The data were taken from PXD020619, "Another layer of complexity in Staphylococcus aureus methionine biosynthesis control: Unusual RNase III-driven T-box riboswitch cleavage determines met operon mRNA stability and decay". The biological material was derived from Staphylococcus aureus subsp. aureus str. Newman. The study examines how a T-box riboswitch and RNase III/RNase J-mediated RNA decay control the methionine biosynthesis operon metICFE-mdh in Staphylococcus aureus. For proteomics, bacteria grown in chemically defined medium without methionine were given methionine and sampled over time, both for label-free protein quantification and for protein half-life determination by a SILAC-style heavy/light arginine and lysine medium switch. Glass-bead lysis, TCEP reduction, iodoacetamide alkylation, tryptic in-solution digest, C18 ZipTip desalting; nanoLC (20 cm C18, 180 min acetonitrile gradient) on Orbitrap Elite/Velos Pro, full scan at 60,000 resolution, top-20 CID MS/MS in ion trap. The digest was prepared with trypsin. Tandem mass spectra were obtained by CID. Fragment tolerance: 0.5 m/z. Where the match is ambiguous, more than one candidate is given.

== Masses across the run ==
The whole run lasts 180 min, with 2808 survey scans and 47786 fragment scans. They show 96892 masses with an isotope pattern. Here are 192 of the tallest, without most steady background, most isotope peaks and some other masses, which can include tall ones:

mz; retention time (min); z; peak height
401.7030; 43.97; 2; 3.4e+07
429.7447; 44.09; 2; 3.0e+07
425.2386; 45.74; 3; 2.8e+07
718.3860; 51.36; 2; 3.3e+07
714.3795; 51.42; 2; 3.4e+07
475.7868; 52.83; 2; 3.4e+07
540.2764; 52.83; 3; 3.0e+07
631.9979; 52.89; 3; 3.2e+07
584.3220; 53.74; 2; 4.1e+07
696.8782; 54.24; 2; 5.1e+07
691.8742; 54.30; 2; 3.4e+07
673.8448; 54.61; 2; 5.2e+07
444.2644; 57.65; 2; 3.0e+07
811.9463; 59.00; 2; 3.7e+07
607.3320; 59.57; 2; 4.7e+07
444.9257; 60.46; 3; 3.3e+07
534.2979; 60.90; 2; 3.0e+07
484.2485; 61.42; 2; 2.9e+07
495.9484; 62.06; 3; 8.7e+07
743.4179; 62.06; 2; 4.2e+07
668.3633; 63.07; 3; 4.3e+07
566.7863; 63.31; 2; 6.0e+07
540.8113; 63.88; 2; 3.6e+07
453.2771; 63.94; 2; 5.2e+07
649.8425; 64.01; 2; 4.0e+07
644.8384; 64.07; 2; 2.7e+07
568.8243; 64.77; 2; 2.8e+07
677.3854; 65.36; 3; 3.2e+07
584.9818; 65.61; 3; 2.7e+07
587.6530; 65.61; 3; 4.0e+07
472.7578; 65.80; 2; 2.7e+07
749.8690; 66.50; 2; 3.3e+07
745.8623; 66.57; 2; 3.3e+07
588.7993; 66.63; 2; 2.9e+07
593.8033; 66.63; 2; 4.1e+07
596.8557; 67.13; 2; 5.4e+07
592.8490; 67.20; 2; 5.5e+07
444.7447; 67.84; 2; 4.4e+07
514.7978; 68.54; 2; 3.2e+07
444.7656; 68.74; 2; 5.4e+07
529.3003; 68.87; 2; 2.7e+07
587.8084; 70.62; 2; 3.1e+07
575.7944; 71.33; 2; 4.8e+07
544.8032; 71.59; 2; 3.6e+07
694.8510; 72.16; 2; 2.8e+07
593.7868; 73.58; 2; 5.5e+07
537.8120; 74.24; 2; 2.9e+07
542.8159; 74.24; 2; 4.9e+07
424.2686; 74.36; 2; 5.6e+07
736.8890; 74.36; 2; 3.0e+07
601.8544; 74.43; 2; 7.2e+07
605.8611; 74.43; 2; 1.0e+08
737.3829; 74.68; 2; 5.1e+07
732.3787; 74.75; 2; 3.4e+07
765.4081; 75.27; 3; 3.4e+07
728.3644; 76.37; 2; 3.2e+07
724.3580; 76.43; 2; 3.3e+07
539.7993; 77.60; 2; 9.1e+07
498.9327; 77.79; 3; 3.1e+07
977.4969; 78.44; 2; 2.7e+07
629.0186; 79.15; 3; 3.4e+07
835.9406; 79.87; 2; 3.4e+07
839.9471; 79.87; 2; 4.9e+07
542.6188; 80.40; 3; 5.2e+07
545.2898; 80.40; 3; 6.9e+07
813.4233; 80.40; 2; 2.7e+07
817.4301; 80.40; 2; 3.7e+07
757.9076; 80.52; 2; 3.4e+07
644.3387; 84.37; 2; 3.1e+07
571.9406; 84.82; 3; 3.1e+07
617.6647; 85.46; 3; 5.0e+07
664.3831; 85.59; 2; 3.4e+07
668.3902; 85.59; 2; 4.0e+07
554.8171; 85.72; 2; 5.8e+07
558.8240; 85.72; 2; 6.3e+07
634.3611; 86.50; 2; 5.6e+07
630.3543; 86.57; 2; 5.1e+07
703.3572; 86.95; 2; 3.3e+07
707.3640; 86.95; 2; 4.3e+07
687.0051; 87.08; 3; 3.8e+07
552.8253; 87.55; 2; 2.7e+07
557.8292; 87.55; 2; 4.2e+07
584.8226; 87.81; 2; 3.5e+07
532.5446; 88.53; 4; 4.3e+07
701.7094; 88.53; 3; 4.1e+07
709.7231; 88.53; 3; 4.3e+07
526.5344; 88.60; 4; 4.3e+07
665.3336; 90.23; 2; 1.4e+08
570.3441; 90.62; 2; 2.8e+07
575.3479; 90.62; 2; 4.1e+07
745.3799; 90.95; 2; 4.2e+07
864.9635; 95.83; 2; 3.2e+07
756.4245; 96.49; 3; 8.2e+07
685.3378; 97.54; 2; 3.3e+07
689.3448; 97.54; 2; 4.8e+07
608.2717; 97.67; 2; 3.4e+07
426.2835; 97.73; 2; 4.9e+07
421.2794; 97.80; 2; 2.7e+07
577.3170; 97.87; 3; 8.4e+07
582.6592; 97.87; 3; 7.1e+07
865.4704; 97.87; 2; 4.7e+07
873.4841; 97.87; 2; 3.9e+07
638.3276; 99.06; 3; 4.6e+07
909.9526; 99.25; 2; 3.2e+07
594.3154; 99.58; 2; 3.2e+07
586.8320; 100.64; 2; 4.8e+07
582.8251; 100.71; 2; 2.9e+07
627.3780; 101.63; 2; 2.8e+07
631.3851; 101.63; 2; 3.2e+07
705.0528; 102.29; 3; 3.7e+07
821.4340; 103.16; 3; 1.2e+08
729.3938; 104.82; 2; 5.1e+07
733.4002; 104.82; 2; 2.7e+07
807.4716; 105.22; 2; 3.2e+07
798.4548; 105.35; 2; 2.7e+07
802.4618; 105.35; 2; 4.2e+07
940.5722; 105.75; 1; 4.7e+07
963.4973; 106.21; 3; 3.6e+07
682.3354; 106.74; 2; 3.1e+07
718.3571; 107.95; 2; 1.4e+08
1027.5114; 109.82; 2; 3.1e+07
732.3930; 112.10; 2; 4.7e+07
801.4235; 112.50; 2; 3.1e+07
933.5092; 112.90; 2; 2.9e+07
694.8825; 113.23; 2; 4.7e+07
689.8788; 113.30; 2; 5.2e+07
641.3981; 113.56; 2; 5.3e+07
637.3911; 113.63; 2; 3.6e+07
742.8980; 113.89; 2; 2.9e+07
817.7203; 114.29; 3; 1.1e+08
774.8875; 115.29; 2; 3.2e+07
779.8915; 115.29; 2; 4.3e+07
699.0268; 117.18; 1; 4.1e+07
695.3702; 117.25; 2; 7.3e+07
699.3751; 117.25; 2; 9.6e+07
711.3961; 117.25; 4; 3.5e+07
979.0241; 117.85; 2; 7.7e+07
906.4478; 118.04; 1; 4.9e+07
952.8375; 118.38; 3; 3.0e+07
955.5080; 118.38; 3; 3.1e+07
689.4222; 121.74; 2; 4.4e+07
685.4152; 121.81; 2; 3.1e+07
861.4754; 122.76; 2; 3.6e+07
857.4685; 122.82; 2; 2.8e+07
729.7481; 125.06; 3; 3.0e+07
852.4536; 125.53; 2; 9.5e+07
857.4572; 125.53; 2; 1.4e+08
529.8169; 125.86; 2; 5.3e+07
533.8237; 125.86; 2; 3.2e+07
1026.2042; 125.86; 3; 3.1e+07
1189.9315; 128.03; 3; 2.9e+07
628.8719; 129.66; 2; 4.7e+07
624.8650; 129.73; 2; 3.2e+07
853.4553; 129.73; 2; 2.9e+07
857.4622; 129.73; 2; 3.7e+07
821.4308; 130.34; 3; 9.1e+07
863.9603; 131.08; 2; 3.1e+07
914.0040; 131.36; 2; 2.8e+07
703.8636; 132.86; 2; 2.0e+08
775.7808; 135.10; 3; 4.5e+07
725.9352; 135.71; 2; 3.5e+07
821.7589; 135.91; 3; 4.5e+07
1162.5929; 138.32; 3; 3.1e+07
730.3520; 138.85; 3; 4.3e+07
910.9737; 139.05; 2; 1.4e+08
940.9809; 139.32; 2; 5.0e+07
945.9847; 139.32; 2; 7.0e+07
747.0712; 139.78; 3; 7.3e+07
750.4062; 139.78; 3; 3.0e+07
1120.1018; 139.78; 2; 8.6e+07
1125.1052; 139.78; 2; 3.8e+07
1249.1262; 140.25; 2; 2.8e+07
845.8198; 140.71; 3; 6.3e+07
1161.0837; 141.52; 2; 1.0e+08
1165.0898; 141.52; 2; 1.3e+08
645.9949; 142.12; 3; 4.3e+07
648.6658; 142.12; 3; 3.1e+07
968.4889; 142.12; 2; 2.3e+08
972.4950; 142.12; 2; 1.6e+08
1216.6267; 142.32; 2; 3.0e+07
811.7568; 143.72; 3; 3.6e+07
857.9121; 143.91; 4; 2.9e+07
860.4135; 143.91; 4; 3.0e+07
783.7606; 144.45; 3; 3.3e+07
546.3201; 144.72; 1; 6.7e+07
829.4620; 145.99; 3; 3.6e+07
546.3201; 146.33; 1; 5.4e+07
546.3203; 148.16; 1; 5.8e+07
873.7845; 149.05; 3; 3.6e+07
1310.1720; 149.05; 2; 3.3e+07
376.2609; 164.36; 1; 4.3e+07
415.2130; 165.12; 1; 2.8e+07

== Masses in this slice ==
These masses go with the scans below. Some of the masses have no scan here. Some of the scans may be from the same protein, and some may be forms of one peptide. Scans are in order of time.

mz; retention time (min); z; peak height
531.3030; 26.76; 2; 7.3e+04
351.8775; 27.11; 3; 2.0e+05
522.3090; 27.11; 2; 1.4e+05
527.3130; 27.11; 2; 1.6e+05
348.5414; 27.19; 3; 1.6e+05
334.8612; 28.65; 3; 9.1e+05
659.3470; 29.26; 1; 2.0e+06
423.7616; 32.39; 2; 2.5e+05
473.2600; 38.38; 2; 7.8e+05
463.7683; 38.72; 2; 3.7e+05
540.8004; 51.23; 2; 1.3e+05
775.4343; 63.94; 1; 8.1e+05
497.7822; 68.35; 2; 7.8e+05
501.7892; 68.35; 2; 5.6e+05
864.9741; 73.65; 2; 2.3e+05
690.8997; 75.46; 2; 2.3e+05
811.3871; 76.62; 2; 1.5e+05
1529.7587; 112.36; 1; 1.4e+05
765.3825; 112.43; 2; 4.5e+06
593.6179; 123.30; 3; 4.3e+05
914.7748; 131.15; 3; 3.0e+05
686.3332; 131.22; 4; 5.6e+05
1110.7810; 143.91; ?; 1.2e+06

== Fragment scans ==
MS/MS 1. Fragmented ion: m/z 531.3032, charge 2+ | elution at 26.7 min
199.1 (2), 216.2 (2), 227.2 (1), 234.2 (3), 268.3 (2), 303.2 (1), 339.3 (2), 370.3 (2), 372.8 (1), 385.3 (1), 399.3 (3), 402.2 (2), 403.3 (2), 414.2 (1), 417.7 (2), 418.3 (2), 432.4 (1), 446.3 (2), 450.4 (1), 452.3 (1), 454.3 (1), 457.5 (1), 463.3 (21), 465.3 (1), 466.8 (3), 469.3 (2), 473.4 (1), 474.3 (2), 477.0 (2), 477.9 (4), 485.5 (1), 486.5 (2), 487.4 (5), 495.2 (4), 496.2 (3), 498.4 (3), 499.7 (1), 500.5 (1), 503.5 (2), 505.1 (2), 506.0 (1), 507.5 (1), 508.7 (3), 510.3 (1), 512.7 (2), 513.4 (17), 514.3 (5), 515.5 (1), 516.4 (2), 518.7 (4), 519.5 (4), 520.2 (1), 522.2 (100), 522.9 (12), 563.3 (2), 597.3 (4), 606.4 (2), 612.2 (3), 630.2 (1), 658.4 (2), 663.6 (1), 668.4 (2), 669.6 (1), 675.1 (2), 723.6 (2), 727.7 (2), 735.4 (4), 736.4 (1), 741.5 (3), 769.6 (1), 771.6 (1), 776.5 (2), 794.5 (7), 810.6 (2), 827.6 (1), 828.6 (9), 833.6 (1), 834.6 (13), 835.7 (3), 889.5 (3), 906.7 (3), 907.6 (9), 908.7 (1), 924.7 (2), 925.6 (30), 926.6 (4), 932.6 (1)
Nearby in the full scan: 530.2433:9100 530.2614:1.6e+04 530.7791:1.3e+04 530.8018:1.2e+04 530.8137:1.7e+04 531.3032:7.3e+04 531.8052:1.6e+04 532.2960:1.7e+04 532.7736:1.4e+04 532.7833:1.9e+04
Peptide candidates:
1. K[+8.0142]PSEC[+57.0215]IALK[+8.0142], 0.99
From: Phage repressor (NWMN_1812, A0A0H3K9C9)
Fragment ions:
b2+: 234.2
y3+: 339.3
y8++: 463.3
p-H2O++: 522.2
y6+: 741.5
b7+: 794.5
y7-H2O+: 810.6
y7+: 828.6
b8-H2O+: 889.5
b8+: 907.6
b8+ iso1: 908.7
y8+: 925.6
y8+ iso1: 926.6

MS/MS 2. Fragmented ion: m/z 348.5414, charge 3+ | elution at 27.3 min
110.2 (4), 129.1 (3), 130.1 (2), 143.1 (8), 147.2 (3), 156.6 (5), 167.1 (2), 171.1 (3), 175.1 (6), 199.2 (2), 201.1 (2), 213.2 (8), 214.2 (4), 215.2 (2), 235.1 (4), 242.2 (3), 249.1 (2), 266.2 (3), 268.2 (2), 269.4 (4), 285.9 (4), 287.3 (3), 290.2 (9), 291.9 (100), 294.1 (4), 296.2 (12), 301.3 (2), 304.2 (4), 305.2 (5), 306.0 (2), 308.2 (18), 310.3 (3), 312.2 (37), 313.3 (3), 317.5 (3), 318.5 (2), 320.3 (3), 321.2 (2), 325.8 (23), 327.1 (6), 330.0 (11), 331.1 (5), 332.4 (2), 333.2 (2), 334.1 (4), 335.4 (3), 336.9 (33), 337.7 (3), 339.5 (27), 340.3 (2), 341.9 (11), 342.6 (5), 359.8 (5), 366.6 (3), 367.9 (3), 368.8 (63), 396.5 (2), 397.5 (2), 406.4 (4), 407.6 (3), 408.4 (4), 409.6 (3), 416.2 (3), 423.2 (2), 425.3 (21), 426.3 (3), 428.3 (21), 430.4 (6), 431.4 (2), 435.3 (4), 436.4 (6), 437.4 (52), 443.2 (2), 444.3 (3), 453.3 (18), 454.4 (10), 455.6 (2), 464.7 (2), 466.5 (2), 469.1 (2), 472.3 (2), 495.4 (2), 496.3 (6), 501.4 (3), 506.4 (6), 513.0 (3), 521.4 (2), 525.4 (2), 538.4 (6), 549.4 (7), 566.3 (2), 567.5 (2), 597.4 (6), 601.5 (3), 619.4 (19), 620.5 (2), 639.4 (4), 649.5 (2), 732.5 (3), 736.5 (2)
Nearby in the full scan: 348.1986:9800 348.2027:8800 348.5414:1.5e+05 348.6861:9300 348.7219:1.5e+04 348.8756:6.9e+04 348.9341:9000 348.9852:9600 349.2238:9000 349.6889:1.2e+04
Peptide candidates:
1. GLHPTLIHR, 0.99
From: Coenzyme A disulfide reductase (cdr, A6QFI1)
Fragment ions:
H immonium: 110.2
a2+: 143.1
b2+: 171.1
y1+: 175.1
y3++: 213.2
b3-H2O+: 290.2
y7+++: 291.9
b3+: 308.2
y2+: 312.2
y6++: 368.8
y3+: 425.3
y3+ iso1: 426.3
y7-H2O++: 428.3
y7++: 437.4
b5+: 506.4
y4+: 538.4
b6+: 619.4
b6+ iso1: 620.5
y5+: 639.4
b7+: 732.5

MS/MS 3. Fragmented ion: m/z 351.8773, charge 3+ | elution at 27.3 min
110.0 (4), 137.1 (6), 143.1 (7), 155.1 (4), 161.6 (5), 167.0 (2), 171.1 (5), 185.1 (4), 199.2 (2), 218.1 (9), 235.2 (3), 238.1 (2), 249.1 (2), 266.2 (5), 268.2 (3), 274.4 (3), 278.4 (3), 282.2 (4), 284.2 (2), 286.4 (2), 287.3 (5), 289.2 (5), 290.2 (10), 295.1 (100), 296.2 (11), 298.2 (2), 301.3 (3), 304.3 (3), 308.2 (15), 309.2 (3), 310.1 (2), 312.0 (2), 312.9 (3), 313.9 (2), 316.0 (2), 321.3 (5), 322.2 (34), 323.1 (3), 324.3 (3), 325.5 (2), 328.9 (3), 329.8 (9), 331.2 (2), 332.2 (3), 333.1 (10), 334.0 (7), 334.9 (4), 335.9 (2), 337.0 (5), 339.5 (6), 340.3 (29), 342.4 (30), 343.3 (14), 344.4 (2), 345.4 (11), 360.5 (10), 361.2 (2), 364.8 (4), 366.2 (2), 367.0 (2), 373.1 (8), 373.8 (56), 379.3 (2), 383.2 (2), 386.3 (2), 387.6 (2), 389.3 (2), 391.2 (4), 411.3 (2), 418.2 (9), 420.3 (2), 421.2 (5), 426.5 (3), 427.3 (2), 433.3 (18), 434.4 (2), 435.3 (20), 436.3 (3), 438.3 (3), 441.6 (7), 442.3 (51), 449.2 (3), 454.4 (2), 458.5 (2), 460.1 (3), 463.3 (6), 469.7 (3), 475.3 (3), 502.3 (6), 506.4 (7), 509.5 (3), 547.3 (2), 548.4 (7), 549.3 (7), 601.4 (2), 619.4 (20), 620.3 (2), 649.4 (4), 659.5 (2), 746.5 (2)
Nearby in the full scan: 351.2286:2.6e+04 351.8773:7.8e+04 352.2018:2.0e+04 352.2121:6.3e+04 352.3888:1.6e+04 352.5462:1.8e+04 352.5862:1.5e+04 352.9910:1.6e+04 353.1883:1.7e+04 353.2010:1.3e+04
Compared with scan 2, this peptide measures about 10.01 Da heavier. Shared peaks include scan 2's b2+, b3+, b5+ and b6+. Shifted by that mass, divided by the ion's charge: that scan's y1+ to 185.1, y2+ to 322.2, y3+ to 435.3, y3++ to 218.1, y4+ to 548.4.
Peptide candidates:
1. GLHPTLIHR[+10.0083], 0.99
From: Coenzyme A disulfide reductase (cdr, A6QFI1)
Fragment ions:
H immonium: 110.0
b2+: 171.1
y1+: 185.1
y3++: 218.1
b3-H2O+: 290.2
y7+++: 295.1
b3+: 308.2
y2+: 322.2
y8+++: 333.1
y6++: 373.8
y3-NH3+: 418.2
y7-H2O++: 433.3
y3+: 435.3
y3+ iso1: 436.3
y7++: 442.3
b5+: 506.4
y4+: 548.4
b6+: 619.4
b6+ iso1: 620.3
y5+: 649.4
y6+: 746.5

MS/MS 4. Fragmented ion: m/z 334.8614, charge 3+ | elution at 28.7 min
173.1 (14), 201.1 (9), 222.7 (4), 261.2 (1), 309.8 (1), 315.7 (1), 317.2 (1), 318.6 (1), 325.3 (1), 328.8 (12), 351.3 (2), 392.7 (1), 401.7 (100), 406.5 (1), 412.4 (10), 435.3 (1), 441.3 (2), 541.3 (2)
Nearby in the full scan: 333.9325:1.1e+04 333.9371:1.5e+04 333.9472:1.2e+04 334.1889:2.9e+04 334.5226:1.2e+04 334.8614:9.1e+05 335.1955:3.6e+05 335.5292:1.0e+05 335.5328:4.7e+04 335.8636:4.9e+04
Peptide candidates: no peptide assigned

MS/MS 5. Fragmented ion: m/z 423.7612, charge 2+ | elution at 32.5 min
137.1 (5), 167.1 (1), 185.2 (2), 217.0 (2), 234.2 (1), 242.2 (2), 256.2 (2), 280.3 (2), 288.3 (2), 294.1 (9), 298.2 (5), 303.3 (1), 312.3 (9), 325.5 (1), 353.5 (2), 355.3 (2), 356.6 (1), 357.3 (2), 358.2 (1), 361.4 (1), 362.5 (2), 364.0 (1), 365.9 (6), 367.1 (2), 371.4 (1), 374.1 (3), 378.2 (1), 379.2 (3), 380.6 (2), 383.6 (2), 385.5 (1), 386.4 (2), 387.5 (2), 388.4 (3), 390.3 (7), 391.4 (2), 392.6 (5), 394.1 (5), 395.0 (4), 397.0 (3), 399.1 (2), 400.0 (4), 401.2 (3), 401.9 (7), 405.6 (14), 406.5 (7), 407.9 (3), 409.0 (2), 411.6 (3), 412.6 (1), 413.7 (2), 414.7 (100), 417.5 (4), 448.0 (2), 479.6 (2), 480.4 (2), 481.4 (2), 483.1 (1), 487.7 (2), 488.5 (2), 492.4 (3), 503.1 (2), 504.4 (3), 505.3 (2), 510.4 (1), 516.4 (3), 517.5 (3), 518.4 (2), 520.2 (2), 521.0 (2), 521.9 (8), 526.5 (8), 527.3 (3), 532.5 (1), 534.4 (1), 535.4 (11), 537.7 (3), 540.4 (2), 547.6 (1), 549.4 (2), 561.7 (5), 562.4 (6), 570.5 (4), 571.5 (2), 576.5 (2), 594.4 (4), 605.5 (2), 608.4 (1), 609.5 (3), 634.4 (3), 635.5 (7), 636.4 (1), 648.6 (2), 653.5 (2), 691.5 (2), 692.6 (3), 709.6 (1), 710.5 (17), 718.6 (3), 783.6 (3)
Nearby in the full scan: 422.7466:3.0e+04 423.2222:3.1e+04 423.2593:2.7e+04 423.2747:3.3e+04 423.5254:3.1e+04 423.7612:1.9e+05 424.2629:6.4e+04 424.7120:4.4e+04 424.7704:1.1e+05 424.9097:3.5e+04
Peptide candidates:
1. K[+8.0142]PSEVLR[+10.0083], 0.98
From: ATP-dependent helicase/deoxyribonuclease subunit B (addB, A6QFH7)
Fragment ions:
y1+: 185.2
y2+: 298.2
p-H2O++: 414.7
y4+: 526.5
y4+ iso1: 527.3
y6+: 710.5

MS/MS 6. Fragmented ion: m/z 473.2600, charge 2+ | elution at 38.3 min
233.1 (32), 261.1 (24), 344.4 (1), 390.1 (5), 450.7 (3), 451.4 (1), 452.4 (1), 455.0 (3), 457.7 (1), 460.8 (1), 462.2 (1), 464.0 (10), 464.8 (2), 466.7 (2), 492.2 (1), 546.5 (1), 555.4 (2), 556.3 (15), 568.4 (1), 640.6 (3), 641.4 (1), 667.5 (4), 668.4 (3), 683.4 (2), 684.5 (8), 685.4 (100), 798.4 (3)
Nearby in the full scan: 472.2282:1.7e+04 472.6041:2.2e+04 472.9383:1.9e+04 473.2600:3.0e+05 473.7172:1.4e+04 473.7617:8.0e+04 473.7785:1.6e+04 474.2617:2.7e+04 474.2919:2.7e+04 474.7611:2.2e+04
Peptide candidates:
1. FIESSNIK[+8.0142], 0.80
From: Coenzyme A disulfide reductase (cdr, A6QFI1), if the peptide is right
Fragment ions:
a2+: 233.1
b2+: 261.1
b3+: 390.1
p-H2O++: 464.0
y5+: 556.3
y6-H2O+: 667.5
y6+: 685.4
y7+: 798.4

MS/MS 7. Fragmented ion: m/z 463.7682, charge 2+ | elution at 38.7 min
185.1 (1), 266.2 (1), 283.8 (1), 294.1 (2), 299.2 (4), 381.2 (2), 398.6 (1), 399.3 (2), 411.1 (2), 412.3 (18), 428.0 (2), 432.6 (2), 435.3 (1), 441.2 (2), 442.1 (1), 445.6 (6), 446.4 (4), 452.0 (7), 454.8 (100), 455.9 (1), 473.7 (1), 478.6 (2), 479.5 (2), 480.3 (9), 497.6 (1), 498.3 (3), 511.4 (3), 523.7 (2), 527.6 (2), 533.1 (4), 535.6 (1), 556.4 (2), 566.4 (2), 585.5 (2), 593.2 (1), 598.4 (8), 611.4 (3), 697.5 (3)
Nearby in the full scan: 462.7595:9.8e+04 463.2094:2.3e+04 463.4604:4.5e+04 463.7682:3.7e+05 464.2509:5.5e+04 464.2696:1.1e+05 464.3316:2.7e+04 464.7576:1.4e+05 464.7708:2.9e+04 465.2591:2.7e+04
Peptide candidates:
1. QTVSVLNR[+10.0083], 0.99
From: Coenzyme A disulfide reductase (cdr, A6QFI1)
Fragment ions:
y2+: 299.2
y3+: 412.3
p-H2O++: 454.8
b5-NH3+: 498.3
y4+: 511.4
y5+: 598.4
b6-NH3+: 611.4
y6+: 697.5

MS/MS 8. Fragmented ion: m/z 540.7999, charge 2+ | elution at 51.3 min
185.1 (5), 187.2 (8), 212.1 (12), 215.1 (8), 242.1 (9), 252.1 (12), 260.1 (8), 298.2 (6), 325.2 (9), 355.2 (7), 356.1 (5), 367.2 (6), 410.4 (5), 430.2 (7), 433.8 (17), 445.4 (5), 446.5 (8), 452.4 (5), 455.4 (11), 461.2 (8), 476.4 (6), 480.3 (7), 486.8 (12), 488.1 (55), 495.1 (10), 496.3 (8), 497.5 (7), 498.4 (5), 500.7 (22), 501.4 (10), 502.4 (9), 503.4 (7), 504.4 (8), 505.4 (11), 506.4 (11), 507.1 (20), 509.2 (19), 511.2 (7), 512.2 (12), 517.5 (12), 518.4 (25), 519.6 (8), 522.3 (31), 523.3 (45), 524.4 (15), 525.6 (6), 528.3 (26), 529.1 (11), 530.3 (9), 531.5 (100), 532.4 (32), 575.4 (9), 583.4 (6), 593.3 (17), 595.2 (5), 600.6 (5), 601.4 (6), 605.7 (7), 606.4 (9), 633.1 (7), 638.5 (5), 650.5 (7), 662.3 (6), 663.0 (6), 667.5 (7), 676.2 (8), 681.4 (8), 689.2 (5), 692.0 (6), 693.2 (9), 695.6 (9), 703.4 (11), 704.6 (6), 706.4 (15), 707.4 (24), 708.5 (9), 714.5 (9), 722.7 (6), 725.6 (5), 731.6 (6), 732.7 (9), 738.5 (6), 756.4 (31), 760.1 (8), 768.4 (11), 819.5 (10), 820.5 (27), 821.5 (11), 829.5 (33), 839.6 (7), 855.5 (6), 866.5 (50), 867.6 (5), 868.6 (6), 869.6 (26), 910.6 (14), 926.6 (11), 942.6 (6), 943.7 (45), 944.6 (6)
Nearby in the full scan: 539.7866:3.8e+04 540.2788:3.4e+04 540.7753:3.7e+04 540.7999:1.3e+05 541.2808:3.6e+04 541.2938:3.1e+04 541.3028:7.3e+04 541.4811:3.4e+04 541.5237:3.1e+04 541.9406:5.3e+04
Peptide candidates:
1. HNDIIYIGK[+8.0142], 0.99
From: RES domain-containing protein (QU38_14800, A0AA40MG34)
Fragment ions:
y2+: 212.1
b2+: 252.1
y3+: 325.2
b3+: 367.2
b4+: 480.3
y4+: 488.1
p-H2O++: 531.5
b5-H2O+: 575.4
y5-H2O+: 583.4
b5+: 593.3
y5+: 601.4
y6+: 714.5
b6-H2O+: 738.5
b6+: 756.4
y7+: 829.5
b7+: 869.6
b8+ or y8-NH3+: 926.6
y8+: 943.7
y8+ iso1: 944.6

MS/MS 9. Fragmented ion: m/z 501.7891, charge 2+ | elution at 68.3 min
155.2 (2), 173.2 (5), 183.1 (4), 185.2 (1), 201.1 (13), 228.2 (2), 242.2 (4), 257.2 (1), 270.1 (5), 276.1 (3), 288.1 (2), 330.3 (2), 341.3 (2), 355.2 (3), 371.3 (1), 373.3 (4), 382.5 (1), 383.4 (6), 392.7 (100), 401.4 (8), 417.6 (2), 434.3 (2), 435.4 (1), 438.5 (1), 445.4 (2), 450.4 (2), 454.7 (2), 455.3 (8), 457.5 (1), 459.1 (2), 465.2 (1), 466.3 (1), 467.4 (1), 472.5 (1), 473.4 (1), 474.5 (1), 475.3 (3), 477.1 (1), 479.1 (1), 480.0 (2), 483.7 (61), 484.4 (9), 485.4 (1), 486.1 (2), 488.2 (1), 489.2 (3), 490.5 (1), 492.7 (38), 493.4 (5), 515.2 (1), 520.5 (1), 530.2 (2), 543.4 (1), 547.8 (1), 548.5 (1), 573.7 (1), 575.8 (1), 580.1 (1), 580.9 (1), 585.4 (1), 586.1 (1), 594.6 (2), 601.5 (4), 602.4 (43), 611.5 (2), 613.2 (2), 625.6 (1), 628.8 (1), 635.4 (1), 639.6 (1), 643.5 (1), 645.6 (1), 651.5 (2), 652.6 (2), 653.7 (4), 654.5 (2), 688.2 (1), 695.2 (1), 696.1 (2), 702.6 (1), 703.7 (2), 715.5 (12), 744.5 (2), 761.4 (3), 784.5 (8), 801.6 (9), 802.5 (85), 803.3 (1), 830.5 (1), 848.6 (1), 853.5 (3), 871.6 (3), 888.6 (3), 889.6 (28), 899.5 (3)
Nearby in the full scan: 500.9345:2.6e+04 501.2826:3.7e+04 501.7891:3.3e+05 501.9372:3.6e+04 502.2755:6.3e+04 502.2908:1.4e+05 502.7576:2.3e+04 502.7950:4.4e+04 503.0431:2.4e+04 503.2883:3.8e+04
Peptide candidates:
1. ISSLFNVSK[+8.0142], 0.99
From: Phage repressor (NWMN_1812, A0A0H3K9C9)
Fragment ions:
a2+: 173.2
b2-H2O+: 183.1
b2+: 201.1
y2+: 242.2
b3-H2O+: 270.1
a4+: 373.3
b4-H2O+: 383.4
b4+: 401.4
y4+: 455.3
p-H2O++: 492.7
y5+: 602.4
y6+: 715.5
b7-NH3+: 744.5
b7+: 761.4
y7-H2O+: 784.5
y7+: 802.5
y7+ iso1: 803.3
y8-H2O+: 871.6
y8+: 889.6

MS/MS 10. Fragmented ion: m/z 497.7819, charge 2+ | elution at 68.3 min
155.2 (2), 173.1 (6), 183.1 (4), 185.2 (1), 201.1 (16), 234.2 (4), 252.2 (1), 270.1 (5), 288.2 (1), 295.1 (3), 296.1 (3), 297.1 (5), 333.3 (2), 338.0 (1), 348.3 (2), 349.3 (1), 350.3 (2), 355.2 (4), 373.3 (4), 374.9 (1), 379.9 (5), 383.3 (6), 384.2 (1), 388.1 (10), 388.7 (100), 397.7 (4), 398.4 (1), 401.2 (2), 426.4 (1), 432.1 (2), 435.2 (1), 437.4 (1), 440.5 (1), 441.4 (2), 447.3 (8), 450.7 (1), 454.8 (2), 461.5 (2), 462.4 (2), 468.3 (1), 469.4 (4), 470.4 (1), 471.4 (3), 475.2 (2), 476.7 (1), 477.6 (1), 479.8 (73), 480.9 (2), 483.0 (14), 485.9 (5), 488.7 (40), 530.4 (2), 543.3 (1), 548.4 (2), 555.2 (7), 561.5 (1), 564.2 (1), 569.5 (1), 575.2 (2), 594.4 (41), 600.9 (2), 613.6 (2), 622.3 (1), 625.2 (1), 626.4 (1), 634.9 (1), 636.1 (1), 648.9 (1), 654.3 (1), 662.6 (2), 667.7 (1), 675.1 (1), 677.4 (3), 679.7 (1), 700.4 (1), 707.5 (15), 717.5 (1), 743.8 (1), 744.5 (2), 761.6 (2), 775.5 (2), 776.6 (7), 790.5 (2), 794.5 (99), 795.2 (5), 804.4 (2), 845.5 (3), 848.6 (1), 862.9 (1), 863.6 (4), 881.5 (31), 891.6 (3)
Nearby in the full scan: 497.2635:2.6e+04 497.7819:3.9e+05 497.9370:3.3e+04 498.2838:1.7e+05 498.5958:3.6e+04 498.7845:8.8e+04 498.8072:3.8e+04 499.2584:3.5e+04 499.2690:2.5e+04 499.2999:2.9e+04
Compared with scan 9, this peptide measures about 8.01 Da lighter. Shared peaks include that scan's b2+ and b4+. Moved by the same mass: that scan's y2+ to 234.2, y4+ to 447.3, y5+ to 594.4, y6+ to 707.5, y7+ to 794.5.
Peptide candidates:
1. ISSLFNVSK, 0.99
From: Phage repressor (NWMN_1812, A0A0H3K9C9)
Fragment ions:
a2+: 173.1
b2-H2O+: 183.1
b2+: 201.1
y2+: 234.2
b3-H2O+: 270.1
a4+: 373.3
b4-H2O+: 383.3
b4-H2O+ iso1: 384.2
y7-H2O++: 388.7
b4+: 401.2
y8++: 441.4
y4+: 447.3
p-H2O++: 488.7
b5+: 548.4
y5+: 594.4
y6+: 707.5
y7-H2O+: 776.6
y7+: 794.5
y8+: 881.5

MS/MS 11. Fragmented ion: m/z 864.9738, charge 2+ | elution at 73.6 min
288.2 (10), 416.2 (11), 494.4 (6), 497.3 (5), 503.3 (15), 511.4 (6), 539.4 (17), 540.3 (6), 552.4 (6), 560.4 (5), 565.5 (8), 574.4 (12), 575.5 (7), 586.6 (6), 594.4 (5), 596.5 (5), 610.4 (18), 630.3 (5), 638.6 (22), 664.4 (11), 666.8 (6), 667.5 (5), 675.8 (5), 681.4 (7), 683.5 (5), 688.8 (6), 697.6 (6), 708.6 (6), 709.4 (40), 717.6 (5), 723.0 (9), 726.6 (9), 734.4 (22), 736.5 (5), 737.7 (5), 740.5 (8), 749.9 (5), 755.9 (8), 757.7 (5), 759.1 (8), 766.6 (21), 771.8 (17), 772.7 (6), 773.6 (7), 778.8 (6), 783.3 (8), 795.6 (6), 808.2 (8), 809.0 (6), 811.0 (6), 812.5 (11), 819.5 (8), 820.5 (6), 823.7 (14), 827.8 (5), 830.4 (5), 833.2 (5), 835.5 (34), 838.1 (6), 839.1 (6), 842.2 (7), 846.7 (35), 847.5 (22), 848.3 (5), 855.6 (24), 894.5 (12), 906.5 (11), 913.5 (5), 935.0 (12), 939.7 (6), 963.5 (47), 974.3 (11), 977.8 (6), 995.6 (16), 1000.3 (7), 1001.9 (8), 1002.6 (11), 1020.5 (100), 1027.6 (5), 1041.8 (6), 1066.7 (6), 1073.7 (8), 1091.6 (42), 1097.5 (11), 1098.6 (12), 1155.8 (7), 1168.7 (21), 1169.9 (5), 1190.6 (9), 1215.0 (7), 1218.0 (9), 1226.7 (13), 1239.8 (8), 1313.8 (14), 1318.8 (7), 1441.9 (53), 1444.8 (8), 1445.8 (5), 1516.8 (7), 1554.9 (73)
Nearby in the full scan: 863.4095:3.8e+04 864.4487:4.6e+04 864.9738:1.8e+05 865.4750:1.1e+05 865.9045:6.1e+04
Peptide candidates:
1. IVVVGAVAGGATC[+57.0215]ASQIR, 0.99
From: Coenzyme A disulfide reductase (cdr, A6QFI1)
Fragment ions:
y2+: 288.2
y3+: 416.2
y4+: 503.3
b6+: 539.4
b6+ iso1: 540.3
y5+: 574.4
a7+: 610.4
b7+: 638.6
a8+: 681.4
b8+ or y15++: 709.4
y6+: 734.4
y16++: 759.1
b9+: 766.6
a10+: 795.6
b10+: 823.7
y7+: 835.5
b11+: 894.5
y8+: 906.5
y9+: 963.5
b12+: 995.6
y10-H2O+: 1002.6
y10+: 1020.5
y11+: 1091.6
b13+: 1155.8
y12+: 1190.6
b14+: 1226.7
b15+: 1313.8
y14+: 1318.8
b16+: 1441.9
y16+: 1516.8
b17+: 1554.9

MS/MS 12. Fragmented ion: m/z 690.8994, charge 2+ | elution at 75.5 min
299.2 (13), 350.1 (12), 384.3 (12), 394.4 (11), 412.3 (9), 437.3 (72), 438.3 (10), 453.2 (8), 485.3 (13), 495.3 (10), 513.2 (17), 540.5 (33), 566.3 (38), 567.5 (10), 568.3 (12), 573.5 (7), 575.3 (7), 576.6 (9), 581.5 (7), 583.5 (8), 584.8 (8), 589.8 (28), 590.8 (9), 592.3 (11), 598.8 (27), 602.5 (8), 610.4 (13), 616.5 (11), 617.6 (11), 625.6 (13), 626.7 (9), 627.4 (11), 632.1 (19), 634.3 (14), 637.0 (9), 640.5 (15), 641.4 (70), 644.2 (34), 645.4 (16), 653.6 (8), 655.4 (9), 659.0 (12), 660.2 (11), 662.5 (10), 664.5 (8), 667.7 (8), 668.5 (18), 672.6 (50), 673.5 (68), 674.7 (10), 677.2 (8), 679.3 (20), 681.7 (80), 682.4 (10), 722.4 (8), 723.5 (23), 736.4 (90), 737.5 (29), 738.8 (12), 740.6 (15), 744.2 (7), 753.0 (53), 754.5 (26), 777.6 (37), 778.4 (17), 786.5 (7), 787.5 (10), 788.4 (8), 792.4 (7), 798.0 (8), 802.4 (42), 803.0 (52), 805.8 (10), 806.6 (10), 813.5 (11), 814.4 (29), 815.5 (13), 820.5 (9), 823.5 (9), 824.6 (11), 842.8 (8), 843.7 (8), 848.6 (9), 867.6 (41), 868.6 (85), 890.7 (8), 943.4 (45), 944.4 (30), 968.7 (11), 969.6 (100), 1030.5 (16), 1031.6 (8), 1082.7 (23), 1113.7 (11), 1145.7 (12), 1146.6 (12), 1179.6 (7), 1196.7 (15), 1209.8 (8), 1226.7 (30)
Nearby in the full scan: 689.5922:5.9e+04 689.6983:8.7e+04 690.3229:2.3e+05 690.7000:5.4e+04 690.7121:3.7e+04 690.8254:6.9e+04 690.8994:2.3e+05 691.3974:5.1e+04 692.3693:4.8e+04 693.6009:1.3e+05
Peptide candidates:
1. IANLTNLTSNAIK[+8.0142], 0.99
From: RES domain-containing protein (QU38_14800, A0AA40MG34)
Fragment ions:
b3+: 299.2
a4+: 384.3
b4-H2O+: 394.4
b4+: 412.3
y9++ or a5+: 485.3
b5-H2O+: 495.3
b5+: 513.2
y5+: 540.5
b6-NH3+: 610.4
b6+: 627.4
y6+: 641.4
p-H2O++: 681.7
b7-H2O+: 722.4
b7-NH3+: 723.5
b7+: 740.6
y7+: 754.5
b8-H2O+: 823.5
y8+: 868.6
y9+: 969.6
y10+: 1082.7
b11+: 1113.7
y11-NH3+: 1179.6
y11+: 1196.7
b12-NH3+: 1209.8
b12+: 1226.7

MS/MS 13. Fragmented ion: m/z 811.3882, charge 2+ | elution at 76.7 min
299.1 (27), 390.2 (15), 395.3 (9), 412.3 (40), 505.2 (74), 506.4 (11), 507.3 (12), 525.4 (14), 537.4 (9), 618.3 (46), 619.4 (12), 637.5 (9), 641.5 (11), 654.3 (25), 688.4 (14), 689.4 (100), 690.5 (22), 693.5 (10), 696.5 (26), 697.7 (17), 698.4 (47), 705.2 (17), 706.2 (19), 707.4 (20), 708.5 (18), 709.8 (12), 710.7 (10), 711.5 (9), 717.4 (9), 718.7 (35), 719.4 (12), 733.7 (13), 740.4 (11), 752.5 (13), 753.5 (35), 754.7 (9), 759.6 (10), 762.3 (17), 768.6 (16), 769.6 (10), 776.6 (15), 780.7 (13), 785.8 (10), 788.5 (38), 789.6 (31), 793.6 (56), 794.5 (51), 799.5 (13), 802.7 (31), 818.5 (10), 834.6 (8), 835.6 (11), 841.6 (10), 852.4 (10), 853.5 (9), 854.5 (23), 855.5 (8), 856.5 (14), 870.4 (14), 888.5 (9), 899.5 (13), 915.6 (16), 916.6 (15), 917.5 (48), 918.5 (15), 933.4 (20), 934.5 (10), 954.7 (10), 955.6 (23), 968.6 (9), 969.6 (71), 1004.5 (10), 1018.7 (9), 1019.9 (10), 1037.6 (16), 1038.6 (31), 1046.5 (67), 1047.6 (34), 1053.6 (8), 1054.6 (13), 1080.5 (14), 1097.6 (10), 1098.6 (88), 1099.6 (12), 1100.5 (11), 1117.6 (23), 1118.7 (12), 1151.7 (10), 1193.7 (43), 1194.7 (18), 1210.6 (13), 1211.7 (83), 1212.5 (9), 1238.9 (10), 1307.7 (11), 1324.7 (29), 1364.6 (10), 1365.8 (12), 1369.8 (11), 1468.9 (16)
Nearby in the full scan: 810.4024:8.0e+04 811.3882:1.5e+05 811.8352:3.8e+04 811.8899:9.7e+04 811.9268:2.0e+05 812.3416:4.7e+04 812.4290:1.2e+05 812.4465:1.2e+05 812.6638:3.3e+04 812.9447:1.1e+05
Peptide candidates:
1. VSAGNFEEVAIDNEK, 0.99
From: Phage repressor (NWMN_1812, A0A0H3K9C9)
Fragment ions:
y3+: 390.2
b5-NH3+: 412.3
y4+: 505.2
y4+ iso1: 506.4
y5+: 618.3
y5+ iso1: 619.4
y6+: 689.4
y6+ iso1: 690.5
y13++: 718.7
y7+: 788.5
p-H2O++: 802.7
y8-H2O+: 899.5
y8+: 917.5
y8+ iso1: 918.5
b9+: 933.4
b9+ iso1: 934.5
b10+: 1004.5
y9+: 1046.5
y9+ iso1: 1047.6
b11+: 1117.6
b11+ iso1: 1118.7
y10+: 1193.7
y10+ iso1: 1194.7
y11+: 1307.7
y12+: 1364.6

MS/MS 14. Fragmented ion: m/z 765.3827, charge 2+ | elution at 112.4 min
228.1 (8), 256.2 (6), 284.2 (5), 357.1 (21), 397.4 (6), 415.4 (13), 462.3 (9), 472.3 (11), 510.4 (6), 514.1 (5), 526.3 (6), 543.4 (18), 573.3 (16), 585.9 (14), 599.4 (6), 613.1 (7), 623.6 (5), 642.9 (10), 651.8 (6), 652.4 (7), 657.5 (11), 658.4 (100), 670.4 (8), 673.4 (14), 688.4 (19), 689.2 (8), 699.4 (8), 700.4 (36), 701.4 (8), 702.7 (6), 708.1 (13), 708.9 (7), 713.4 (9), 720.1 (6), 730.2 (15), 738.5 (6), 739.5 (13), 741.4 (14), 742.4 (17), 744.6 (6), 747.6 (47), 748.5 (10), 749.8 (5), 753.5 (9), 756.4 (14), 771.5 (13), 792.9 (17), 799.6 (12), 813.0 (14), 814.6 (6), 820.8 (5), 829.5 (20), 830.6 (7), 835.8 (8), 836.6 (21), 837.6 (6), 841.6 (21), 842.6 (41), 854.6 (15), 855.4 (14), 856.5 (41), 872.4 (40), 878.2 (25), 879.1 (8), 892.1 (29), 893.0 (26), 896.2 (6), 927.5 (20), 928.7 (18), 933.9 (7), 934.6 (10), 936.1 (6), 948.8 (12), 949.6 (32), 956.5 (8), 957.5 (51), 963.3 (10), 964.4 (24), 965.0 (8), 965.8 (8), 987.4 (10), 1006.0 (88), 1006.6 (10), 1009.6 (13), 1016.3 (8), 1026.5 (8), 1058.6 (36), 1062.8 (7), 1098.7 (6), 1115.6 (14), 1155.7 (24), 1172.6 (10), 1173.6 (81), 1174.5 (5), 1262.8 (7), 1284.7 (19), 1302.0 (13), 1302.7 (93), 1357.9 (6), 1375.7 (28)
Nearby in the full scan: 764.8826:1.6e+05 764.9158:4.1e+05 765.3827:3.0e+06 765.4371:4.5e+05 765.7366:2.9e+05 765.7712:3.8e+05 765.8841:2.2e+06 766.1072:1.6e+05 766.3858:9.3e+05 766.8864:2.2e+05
Peptide candidates:
1. NLEDTDAIDQFIK[+8.0142], 0.99
From: Coenzyme A disulfide reductase (cdr, A6QFI1)
Fragment ions:
b2+: 228.1
b3+: 357.1
y3-H2O+: 397.4
y3+: 415.4
b4+: 472.3
y4-NH3+: 526.3
y4+: 543.4
b5+: 573.3
y11++: 651.8
y5+: 658.4
b6-H2O+: 670.4
b6+: 688.4
b6+ iso1: 689.2
y12-H2O++: 699.4
b7-H2O+: 741.4
b7-NH3+: 742.4
y6-H2O+: 753.5
p-H2O++: 756.4
y6+: 771.5
y7+: 842.6
b8+: 872.4
y8+: 957.5
b9+: 987.4
y9+: 1058.6
b10+: 1115.6
y10-H2O+: 1155.7
y10+: 1173.6
y10+ iso1: 1174.5
y11-H2O+: 1284.7
y11+: 1302.7
b12+: 1375.7

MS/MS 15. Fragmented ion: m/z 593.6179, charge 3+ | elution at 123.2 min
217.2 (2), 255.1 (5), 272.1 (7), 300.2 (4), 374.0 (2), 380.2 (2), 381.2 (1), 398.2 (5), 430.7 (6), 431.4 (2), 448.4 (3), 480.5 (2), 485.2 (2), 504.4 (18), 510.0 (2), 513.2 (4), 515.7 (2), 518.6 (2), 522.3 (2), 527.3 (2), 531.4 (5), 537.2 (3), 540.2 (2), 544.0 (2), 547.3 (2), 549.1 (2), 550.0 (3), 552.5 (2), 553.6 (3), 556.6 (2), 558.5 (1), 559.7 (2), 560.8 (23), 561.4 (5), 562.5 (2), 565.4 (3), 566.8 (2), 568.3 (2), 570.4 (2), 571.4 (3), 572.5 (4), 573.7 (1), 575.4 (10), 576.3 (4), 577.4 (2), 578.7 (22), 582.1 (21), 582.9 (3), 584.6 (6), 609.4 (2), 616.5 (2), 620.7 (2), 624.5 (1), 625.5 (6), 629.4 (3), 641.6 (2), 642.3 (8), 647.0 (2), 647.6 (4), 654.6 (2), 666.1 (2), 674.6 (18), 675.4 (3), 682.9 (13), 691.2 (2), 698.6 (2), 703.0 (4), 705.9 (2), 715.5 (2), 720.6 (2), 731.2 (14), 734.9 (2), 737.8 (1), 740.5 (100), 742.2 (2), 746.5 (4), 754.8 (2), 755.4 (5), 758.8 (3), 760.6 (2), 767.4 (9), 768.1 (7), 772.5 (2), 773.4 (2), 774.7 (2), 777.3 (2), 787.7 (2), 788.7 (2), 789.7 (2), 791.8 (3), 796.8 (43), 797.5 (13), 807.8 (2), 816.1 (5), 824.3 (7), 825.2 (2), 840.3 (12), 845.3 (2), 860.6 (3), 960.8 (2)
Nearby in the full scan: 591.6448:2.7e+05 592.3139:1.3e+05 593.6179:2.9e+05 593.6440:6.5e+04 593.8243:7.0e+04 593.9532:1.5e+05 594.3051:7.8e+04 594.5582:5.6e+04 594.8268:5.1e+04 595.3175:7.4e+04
Peptide candidates:
1. WLDDELFNVEHFSK, 0.99
From: ATP-dependent helicase/deoxyribonuclease subunit B (addB, A6QFH7)
Fragment ions:
a2+: 272.1
b2+: 300.2
y8++: 504.4
y9++: 560.8
y10++: 625.5
y11++: 682.9
y12++: 740.5
b6+: 772.5
y13++: 796.8

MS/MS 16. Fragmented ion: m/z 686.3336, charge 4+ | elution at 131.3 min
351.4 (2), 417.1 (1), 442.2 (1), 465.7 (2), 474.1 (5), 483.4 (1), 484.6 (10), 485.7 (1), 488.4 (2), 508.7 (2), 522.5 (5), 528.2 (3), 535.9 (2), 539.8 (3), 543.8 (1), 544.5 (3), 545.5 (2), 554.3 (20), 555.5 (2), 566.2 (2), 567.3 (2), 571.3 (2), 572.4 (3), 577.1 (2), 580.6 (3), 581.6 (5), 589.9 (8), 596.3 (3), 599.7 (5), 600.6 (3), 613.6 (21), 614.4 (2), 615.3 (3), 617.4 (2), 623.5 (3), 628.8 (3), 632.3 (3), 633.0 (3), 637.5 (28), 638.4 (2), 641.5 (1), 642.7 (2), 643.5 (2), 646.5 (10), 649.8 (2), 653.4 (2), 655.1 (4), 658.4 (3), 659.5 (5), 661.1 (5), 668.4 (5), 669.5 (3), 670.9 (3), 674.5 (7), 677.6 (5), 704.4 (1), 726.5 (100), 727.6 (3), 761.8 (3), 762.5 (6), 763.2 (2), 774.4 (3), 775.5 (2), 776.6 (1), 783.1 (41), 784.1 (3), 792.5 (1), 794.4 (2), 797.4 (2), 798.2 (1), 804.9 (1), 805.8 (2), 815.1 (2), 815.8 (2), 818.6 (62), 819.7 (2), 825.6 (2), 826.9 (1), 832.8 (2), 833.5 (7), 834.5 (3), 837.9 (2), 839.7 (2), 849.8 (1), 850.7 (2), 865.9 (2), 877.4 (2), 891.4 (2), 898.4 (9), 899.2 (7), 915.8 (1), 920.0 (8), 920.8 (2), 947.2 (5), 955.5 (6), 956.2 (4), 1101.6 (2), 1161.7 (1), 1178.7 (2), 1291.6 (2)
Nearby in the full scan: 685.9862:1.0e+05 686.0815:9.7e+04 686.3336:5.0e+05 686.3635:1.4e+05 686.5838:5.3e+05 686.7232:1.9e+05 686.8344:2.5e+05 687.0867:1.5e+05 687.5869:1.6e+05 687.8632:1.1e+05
Peptide candidates:
1. DR[+10.0083]DMSFANC[+57.0215]ALPYVIGEVVEDR[+10.0083]R[+10.0083], 0.98
From: Coenzyme A disulfide reductase (cdr, A6QFI1)
Fragment ions:
b4+: 528.2
b9++: 554.3
b5+: 615.3
b11-H2O++ or y16+++: 637.5
b11++: 646.5
y12++: 726.5
b6+: 762.5
y13++ or y20+++: 783.1
y14++: 818.6
b7+: 833.5
b7+ iso1: 834.5
y15++: 898.4
b10+: 1178.7

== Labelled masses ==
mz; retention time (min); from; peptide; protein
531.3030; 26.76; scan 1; K[+8.0142]PSEC[+57.0215]IALK[+8.0142]; Phage repressor (A0A0H3K9C9)
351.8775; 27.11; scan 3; GLHPTLIHR[+10.0083]; cdr
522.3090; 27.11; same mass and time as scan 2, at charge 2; GLHPTLIHR; cdr
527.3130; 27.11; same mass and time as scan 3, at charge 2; GLHPTLIHR[+10.0083]; cdr
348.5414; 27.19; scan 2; GLHPTLIHR; cdr
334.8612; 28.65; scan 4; not assigned; -
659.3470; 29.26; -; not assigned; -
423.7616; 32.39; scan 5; K[+8.0142]PSEVLR[+10.0083]; addB
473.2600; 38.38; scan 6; FIESSNIK[+8.0142] (uncertain); cdr, if the peptide is right
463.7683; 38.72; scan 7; QTVSVLNR[+10.0083]; cdr
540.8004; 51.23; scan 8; HNDIIYIGK[+8.0142]; RES domain-containing protein (A0AA40MG34)
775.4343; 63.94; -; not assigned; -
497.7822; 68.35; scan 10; ISSLFNVSK; Phage repressor (A0A0H3K9C9)
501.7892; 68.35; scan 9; ISSLFNVSK[+8.0142]; Phage repressor (A0A0H3K9C9)
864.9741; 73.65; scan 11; IVVVGAVAGGATC[+57.0215]ASQIR; cdr
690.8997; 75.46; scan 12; IANLTNLTSNAIK[+8.0142]; RES domain-containing protein (A0AA40MG34)
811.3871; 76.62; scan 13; VSAGNFEEVAIDNEK; Phage repressor (A0A0H3K9C9)
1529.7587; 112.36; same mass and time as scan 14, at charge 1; NLEDTDAIDQFIK[+8.0142]; cdr
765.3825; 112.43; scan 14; NLEDTDAIDQFIK[+8.0142]; cdr
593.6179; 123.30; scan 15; WLDDELFNVEHFSK; addB
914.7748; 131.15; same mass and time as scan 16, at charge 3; DR[+10.0083]DMSFANC[+57.0215]ALPYVIGEVVEDR[+10.0083]R[+10.0083]; cdr
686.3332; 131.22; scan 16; DR[+10.0083]DMSFANC[+57.0215]ALPYVIGEVVEDR[+10.0083]R[+10.0083]; cdr
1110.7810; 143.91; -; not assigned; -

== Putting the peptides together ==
- Scans 1, 9, 10 and 13: 3 peptides of Phage repressor (NWMN_1812, A0A0H3K9C9). These scans cover residues 50-58, 85-99 and 111-119 of its 212 residues.
- Scans 2, 3, 7, 11, 14 and 16: 5 peptides of Coenzyme A disulfide reductase (cdr, A6QFI1). These scans cover residues 4-21, 35-57, 89-96, 132-144 and 171-179 of its 438 residues. Scan 6 may belong here too.
- Scans 5 and 15: 2 peptides of ATP-dependent helicase/deoxyribonuclease subunit B (addB, A6QFH7). These scans cover residues 244-250 and 427-440 of its 1158 residues.
- Scans 8 and 12: 2 peptides of RES domain-containing protein (QU38_14800, A0AA40MG34). These scans cover residues 242-250 and 264-276 of its 370 residues.